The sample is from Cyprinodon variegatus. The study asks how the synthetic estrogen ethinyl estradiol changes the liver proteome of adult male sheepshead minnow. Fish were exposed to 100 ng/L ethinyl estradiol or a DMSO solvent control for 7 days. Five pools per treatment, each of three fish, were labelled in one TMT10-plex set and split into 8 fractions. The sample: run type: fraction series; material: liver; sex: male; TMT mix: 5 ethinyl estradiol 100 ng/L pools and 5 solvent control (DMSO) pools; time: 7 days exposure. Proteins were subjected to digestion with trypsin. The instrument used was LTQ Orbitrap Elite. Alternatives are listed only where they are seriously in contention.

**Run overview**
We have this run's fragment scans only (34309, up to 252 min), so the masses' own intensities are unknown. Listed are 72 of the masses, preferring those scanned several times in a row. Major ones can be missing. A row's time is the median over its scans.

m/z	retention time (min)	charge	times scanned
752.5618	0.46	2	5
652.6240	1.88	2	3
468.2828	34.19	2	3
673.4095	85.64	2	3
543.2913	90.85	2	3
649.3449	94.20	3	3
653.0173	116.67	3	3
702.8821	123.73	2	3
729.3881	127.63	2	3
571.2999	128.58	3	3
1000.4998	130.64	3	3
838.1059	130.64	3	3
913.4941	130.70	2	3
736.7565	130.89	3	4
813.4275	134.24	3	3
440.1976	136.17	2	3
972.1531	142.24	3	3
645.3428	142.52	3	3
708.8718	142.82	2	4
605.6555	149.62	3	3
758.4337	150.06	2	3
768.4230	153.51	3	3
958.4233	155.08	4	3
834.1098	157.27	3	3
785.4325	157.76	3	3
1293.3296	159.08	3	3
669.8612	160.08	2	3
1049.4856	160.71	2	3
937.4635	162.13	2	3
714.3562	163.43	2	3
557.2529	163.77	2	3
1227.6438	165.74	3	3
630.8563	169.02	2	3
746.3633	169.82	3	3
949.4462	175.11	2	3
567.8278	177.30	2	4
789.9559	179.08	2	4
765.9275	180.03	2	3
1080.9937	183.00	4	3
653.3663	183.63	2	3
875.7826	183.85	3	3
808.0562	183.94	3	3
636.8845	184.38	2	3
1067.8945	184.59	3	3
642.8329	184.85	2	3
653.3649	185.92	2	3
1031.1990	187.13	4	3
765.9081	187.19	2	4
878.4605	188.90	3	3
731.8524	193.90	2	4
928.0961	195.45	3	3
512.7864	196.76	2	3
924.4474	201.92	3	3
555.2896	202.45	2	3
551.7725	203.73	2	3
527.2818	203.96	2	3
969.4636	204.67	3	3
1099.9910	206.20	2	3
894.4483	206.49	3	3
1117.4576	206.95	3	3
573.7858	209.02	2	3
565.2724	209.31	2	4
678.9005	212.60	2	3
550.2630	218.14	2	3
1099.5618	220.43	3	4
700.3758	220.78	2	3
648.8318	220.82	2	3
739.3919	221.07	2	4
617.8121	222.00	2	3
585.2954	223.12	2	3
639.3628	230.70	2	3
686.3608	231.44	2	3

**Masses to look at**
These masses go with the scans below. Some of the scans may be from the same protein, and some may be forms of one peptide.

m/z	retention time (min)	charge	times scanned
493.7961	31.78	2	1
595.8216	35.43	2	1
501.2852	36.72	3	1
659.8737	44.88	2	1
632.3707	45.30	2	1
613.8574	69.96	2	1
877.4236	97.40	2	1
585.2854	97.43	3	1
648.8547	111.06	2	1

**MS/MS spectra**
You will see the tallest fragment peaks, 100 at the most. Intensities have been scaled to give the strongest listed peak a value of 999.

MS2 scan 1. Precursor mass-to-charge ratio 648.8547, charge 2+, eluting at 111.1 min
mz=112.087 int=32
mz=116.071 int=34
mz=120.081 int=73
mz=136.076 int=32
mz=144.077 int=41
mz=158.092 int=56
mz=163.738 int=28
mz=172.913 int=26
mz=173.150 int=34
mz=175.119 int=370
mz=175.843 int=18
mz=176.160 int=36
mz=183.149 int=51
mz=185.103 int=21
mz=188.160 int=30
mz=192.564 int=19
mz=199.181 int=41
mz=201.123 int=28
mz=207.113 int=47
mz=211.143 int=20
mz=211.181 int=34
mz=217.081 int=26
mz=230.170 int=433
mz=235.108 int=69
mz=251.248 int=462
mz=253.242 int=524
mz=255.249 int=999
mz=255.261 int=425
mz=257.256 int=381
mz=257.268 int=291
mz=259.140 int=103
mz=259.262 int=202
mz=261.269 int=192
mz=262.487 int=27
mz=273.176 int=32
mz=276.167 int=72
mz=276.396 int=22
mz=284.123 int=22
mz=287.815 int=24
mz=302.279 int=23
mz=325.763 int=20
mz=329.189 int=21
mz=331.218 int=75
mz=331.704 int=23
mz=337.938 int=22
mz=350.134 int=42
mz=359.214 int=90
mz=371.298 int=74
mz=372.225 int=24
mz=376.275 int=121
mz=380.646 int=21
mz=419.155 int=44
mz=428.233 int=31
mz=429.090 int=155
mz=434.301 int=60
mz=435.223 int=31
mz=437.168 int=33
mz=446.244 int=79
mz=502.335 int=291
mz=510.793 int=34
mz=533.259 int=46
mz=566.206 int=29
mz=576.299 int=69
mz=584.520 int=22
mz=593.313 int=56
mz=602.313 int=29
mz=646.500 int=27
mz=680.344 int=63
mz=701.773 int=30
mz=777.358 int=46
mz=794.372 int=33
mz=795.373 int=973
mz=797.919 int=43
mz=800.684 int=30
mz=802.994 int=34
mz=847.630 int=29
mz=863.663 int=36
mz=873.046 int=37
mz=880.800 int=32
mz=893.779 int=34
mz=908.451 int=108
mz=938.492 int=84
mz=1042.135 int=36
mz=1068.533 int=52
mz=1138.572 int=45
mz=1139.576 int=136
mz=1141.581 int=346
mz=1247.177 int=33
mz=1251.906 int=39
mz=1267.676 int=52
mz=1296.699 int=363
Plausible peptides:
  [+229.1629]-ESFSDIITR | 0.99
Marked peaks:
R-NH3 immonium: 112.09
F immonium: 120.08
y1-NH3: 158.09
y1: 175.12
cleaved tag: 230.17
y2-NH3: 259.14
y2: 276.17
a1: 331.22
int(FSD): 350.13
b1: 359.21
y3-NH3: 372.23
b2-H2O: 428.23
int(SFSD): 437.17
b2: 446.24
y4: 502.34
b3: 593.31
b4: 680.34
b5-H2O: 777.36
b5: 795.37
b6: 908.45
y8: 938.49
parent: 1296.70

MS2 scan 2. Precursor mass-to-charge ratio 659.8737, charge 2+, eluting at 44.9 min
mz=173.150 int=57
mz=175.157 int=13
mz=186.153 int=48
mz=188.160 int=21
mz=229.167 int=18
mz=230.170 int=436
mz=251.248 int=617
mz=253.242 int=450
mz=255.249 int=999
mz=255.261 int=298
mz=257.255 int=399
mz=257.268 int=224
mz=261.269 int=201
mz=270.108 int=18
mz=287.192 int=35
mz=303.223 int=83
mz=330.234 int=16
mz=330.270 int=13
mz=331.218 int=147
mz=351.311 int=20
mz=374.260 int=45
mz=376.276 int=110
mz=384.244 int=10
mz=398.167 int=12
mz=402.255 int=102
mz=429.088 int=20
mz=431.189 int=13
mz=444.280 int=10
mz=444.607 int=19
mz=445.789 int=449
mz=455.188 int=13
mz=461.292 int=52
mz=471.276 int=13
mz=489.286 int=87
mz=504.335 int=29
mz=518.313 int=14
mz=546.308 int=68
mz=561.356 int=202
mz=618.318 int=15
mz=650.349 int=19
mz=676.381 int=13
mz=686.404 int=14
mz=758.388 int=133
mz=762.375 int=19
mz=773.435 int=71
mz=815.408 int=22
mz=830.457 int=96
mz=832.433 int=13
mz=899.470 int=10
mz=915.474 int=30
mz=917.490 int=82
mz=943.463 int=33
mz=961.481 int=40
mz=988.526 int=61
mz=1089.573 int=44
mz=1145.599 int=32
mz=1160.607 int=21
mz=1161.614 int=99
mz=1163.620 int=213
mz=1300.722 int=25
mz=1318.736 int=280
Plausible peptides:
  [+229.1629]-TASGPDGQK[+229.1629] | 0.99
Marked peaks:
cleaved tag: 230.17
int(GPD): 270.11
a1: 303.22
b1: 331.22
a2: 374.26
y1: 376.28
b2-H2O: 384.24
int(PDGQ): 398.17
b2: 402.26
a3: 461.29
b3-H2O: 471.28
b3: 489.29
y2: 504.34
a4: 518.31
b4: 546.31
y3: 561.36
y4: 676.38
b6: 758.39
y5: 773.44
b7: 815.41
y6: 830.46
y7-H2O: 899.47
a8: 915.47
y7: 917.49
b8: 943.46
y8: 988.53
parent: 1318.74

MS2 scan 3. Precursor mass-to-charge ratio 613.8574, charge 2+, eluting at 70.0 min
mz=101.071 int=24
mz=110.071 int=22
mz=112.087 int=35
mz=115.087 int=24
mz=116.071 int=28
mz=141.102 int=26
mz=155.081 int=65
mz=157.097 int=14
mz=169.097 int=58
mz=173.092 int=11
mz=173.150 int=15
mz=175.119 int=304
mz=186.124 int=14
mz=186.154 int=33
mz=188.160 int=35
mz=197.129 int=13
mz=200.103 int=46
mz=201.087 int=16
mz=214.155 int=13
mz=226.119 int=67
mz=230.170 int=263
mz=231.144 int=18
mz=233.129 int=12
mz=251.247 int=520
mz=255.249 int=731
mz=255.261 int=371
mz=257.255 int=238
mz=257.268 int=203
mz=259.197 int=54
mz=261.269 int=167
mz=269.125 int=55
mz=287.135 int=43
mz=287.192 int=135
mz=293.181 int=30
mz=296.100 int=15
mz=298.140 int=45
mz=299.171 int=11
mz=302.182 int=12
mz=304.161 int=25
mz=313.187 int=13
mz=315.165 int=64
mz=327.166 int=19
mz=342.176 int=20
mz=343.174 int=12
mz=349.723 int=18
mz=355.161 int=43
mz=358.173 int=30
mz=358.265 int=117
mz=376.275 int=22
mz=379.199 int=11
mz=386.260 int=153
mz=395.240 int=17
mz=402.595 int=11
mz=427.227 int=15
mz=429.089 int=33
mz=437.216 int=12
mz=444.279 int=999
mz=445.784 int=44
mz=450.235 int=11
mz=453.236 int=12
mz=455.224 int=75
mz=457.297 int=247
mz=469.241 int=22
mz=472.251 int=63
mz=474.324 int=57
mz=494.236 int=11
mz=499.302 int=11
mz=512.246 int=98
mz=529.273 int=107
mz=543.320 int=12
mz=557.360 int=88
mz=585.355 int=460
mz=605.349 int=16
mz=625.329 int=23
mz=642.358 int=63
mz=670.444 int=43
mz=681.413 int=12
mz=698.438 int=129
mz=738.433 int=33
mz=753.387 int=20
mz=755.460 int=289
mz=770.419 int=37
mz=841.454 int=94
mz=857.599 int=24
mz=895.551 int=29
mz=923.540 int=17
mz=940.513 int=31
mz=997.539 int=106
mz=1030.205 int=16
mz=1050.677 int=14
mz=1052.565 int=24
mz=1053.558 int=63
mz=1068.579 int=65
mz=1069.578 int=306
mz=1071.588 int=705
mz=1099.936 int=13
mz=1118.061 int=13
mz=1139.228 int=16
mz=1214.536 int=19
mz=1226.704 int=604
Plausible peptides:
  [+229.1629]-GVAQLGPAER | 0.99
Marked peaks:
Q immonium: 101.07
R-NH3 immonium: 112.09
y1: 175.12
int(GPA): 226.12
cleaved tag: 230.17
a1: 259.20
y2-NH3: 287.14
b1: 287.19
int(PAE): 298.14
int(VAQ): 299.17
y2: 304.16
int(AQL): 313.19
int(GPAE): 355.16
y3-NH3: 358.17
a2: 358.27
b2: 386.26
y4-NH3: 455.22
b3: 457.30
y4: 472.25
y5-NH3: 512.25
y5: 529.27
a4: 557.36
b4: 585.36
y6-NH3: 625.33
y6: 642.36
a5: 670.44
b5-NH3: 681.41
b5: 698.44
b6-NH3: 738.43
y7-NH3: 753.39
b6: 755.46
y7: 770.42
y8: 841.45
y9: 940.51
parent: 1226.70

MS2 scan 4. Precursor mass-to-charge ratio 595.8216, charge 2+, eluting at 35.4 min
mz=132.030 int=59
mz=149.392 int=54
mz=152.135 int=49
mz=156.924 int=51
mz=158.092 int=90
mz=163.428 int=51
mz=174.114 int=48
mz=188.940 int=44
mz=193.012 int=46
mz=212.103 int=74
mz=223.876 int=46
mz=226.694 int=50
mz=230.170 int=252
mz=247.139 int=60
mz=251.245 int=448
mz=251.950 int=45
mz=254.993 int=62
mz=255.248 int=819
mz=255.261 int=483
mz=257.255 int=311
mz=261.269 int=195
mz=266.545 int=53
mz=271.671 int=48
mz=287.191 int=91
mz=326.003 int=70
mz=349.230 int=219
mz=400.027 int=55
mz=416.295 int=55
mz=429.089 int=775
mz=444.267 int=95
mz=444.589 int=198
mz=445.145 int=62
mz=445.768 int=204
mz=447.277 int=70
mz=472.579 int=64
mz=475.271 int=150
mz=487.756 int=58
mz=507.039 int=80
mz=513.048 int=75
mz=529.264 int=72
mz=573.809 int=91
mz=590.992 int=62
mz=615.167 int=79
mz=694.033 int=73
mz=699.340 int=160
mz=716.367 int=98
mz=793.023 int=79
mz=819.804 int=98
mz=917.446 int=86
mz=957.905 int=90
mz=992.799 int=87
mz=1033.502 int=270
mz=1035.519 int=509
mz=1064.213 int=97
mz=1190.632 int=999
Plausible peptides:
  [+229.1629]-GSTPGGSSGVR | 0.55
Marked peaks:
y1-NH3: 158.09
cleaved tag: 230.17
b1: 287.19
a3: 447.28
b3: 475.27
y8-NH3: 699.34
y8: 716.37
b9: 917.45
parent: 1190.63

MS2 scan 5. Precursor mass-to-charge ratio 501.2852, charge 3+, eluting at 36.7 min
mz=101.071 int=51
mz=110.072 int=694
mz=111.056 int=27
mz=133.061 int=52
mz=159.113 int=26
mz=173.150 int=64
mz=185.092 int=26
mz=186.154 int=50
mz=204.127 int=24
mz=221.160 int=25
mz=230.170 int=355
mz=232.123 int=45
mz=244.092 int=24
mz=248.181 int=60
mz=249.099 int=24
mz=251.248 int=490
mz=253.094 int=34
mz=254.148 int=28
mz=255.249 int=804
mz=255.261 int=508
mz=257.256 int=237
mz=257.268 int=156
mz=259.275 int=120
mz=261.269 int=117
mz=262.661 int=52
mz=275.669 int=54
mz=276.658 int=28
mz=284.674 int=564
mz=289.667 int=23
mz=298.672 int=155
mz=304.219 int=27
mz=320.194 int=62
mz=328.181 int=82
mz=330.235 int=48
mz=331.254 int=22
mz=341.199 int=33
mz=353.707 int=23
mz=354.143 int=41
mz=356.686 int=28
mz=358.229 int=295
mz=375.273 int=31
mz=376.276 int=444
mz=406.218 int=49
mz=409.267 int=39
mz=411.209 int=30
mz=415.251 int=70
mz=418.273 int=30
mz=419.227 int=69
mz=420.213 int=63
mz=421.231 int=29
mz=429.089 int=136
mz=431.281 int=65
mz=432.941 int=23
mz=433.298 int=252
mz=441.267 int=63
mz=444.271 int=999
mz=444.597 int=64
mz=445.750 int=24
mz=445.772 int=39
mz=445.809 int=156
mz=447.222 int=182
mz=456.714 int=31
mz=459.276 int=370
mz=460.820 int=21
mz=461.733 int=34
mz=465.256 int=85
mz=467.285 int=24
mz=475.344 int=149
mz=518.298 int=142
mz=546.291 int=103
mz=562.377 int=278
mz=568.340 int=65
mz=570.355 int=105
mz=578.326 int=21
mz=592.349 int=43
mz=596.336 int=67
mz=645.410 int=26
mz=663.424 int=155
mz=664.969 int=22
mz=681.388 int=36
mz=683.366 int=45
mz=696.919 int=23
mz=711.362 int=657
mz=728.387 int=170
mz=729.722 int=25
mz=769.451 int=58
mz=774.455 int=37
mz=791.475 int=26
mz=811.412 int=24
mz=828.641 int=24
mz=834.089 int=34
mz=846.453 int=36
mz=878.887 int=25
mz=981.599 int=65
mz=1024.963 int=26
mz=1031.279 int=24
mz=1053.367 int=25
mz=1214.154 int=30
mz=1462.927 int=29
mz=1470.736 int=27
Plausible peptides:
  [+229.1629]-QTHDQTSVK[+229.1629] | 0.99
Marked peaks:
Q immonium: 101.07
H immonium: 110.07
cleaved tag: 230.17
b3-H2O++: 289.67
b3++: 298.67
a1: 330.24
int(THD): 354.14
b1: 358.23
y1: 376.28
b5-H2O++: 411.21
b5++: 420.21
a2: 431.28
b2-H2O: 441.27
b2: 459.28
b6-H2O++: 461.73
y2: 475.34
y3: 562.38
a3: 568.34
b3-H2O: 578.33
b3: 596.34
y4-H2O: 645.41
y4: 663.42
a4: 683.37
b4: 711.36
y5-NH3: 774.46
y5: 791.48

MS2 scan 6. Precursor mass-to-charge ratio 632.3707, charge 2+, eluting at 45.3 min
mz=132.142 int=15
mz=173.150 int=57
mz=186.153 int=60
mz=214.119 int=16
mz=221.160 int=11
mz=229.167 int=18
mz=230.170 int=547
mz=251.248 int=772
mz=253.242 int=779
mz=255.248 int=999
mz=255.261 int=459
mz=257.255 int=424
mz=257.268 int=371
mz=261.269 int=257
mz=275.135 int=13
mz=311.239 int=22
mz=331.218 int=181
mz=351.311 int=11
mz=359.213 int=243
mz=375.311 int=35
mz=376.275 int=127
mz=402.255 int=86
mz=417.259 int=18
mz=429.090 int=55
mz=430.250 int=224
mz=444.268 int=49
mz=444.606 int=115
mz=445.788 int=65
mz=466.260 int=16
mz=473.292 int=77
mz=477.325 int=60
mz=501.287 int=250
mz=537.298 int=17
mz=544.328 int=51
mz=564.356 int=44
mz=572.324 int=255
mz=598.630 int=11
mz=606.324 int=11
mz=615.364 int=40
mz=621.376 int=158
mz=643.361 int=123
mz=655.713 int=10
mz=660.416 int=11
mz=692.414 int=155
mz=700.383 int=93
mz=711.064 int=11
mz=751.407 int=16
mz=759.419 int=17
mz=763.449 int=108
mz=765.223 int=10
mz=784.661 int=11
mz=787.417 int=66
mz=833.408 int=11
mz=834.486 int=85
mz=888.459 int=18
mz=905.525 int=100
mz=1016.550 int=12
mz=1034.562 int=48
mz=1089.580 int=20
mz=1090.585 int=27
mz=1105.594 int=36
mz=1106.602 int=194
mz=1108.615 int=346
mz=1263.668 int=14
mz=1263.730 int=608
Plausible peptides:
  [+229.1629]-EAAAAGSTK[+229.1629] | 0.99
Marked peaks:
int(AAA): 214.12
cleaved tag: 230.17
a1: 331.22
b1: 359.21
y1: 376.28
a2: 402.26
b2: 430.25
a3: 473.29
y2: 477.33
b3: 501.29
a4: 544.33
y3: 564.36
b4: 572.32
a5: 615.36
y4: 621.38
b5: 643.36
y5: 692.41
b6: 700.38
a7: 759.42
y6: 763.45
b7: 787.42
y7: 834.49
b8: 888.46
y8: 905.53
parent: 1263.73

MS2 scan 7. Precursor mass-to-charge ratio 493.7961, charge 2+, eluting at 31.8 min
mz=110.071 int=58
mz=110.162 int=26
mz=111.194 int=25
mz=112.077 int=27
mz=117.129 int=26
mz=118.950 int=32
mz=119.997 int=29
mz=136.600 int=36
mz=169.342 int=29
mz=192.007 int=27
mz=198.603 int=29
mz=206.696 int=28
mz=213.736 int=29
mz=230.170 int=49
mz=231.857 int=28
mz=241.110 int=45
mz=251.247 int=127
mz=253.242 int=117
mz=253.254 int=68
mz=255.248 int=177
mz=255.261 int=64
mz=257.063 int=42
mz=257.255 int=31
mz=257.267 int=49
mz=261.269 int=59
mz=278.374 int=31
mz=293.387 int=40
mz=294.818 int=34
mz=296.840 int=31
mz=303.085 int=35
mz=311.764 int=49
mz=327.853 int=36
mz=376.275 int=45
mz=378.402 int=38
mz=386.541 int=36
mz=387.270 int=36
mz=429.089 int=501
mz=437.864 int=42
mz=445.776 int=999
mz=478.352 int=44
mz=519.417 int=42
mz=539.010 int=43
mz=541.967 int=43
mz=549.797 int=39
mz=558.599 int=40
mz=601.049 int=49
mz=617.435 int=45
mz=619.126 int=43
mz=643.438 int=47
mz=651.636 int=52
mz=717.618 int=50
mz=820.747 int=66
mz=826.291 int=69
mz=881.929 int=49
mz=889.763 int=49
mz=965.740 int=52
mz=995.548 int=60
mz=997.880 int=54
Plausible peptides: unidentified

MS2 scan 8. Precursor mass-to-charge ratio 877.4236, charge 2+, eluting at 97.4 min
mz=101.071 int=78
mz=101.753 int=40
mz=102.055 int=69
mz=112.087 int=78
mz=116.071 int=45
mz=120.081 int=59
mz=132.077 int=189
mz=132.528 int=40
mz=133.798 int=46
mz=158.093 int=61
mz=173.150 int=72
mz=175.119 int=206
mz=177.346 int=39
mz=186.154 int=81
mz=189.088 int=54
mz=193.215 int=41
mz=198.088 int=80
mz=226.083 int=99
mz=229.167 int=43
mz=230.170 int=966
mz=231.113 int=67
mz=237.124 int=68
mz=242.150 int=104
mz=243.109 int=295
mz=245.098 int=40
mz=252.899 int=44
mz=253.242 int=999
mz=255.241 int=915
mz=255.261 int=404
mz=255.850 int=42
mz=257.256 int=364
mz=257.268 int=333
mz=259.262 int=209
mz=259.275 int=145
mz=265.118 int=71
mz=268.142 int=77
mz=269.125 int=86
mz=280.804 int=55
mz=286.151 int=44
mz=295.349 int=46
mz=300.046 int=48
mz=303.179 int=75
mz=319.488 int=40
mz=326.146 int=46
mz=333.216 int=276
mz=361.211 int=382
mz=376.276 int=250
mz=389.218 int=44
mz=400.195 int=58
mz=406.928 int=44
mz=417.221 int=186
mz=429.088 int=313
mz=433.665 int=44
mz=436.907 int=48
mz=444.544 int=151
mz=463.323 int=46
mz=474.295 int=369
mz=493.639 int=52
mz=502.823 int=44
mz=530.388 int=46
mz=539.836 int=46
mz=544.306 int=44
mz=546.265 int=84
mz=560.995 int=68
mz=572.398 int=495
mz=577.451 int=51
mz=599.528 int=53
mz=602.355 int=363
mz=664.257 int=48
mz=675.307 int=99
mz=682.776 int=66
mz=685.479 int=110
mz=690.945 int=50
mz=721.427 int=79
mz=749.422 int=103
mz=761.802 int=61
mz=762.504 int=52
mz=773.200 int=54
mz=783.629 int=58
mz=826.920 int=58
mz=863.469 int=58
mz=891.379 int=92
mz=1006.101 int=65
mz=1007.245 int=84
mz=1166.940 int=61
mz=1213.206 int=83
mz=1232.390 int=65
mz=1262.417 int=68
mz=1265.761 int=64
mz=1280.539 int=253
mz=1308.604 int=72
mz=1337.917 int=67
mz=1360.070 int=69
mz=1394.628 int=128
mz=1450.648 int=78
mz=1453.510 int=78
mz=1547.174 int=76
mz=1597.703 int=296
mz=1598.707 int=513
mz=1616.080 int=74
Plausible peptides:
  [+229.1629]-MLQFNSEEENQR | 0.99
Marked peaks:
Q immonium: 101.07
E immonium: 102.06
R-NH3 immonium: 112.09
F immonium: 120.08
y1-NH3: 158.09
y1: 175.12
cleaved tag: 230.17
y2-NH3: 286.15
y2: 303.18
a1: 333.22
b1: 361.21
int(LQF): 389.22
y3-NH3: 400.20
y3: 417.22
b2: 474.30
y4: 546.27
b3: 602.36
y5: 675.31
a4: 721.43
b4: 749.42
b5: 863.47
y7: 891.38
y10: 1280.54

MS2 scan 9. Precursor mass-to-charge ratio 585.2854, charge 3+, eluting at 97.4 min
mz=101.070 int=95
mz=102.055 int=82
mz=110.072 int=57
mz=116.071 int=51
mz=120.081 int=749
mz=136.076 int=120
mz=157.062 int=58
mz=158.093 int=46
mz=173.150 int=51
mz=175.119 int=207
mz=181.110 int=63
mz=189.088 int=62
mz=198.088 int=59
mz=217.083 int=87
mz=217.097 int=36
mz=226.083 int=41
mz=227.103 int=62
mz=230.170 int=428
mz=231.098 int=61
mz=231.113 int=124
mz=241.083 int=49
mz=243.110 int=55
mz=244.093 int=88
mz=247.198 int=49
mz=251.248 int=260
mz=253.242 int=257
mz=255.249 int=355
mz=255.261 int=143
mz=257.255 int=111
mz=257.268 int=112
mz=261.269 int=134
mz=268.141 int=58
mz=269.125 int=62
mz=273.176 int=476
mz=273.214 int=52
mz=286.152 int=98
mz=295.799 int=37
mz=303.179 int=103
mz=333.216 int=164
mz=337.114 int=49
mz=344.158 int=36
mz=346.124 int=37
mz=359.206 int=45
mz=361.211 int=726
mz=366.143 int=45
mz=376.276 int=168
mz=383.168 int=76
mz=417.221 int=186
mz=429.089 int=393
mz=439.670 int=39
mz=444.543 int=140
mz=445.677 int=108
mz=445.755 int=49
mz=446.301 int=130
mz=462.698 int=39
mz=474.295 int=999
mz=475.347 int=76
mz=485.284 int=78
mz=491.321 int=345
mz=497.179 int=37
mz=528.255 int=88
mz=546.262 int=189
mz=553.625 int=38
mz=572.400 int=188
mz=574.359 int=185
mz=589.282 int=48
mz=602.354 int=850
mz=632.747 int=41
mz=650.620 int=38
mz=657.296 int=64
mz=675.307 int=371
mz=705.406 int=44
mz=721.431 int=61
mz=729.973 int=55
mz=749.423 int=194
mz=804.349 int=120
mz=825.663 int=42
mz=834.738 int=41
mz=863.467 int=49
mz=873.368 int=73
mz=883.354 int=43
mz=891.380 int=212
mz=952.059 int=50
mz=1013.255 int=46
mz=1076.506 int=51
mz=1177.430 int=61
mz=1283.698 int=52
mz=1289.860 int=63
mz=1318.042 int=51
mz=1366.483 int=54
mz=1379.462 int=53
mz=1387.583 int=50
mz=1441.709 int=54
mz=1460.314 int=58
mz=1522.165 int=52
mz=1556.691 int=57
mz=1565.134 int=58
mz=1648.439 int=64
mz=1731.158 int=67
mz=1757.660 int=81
Same neutral mass as scan 8, at another charge and at about the same time. The peaks in common include that scan's b4, b5, y1, y2, y3, y4, y5 and y7.
Plausible peptides:
  [+229.1629]-MLQFNSEEENQR | 0.99
Marked peaks:
Q immonium: 101.07
E immonium: 102.06
F immonium: 120.08
y1-NH3: 158.09
y1: 175.12
int(SE-CO): 189.09
int(SE): 217.08
int(EN-H2O): 226.08
cleaved tag: 230.17
int(NQ): 243.11
int(EN): 244.09
y2-NH3: 286.15
y2: 303.18
a1: 333.22
int(SEE): 346.12
b1: 361.21
y3: 417.22
a2: 446.30
b2: 474.30
y4-H2O: 528.26
y4: 546.26
a3: 574.36
b3: 602.35
y5-H2O: 657.30
y5: 675.31
a4: 721.43
b4: 749.42
y6: 804.35
b5: 863.47
y7-H2O: 873.37
y7: 891.38

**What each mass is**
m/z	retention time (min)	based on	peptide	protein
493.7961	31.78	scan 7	unassigned	-
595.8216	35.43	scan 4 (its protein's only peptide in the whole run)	[+229.1629]-GSTPGGSSGVR (uncertain)	rhomboid protease (A0A3Q2CNB8), if the peptide is right (rests on one peptide)
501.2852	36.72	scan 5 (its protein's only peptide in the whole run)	[+229.1629]-QTHDQTSVK[+229.1629]	Hexokinase-2 (A0A3Q2C8K0) (rests on one peptide)
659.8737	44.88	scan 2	[+229.1629]-TASGPDGQK[+229.1629]	Eukaryotic translation elongation factor 2b (A0A3Q2DAR4)
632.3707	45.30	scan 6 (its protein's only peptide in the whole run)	[+229.1629]-EAAAAGSTK[+229.1629]	SERPINE1 mRNA binding protein 1b (A0A3Q2CMB7) (rests on one peptide)
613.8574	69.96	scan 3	[+229.1629]-GVAQLGPAER	Eukaryotic translation elongation factor 2b (A0A3Q2DAR4)
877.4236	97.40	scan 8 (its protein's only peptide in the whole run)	[+229.1629]-MLQFNSEEENQR	Carbonic anhydrase (A0A3Q2E7X8) (rests on one peptide)
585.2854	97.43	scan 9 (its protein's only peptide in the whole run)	[+229.1629]-MLQFNSEEENQR	Carbonic anhydrase (A0A3Q2E7X8) (rests on one peptide)
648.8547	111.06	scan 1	[+229.1629]-ESFSDIITR	ATP-dependent RNA helicase DHX15 (A0A3Q2CVB0)

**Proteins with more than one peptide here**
- Scans 2 and 3: 2 peptides of Eukaryotic translation elongation factor 2b (A0A3Q2DAR4). These scans cover residues 240-249 and 276-284 of its 858 residues.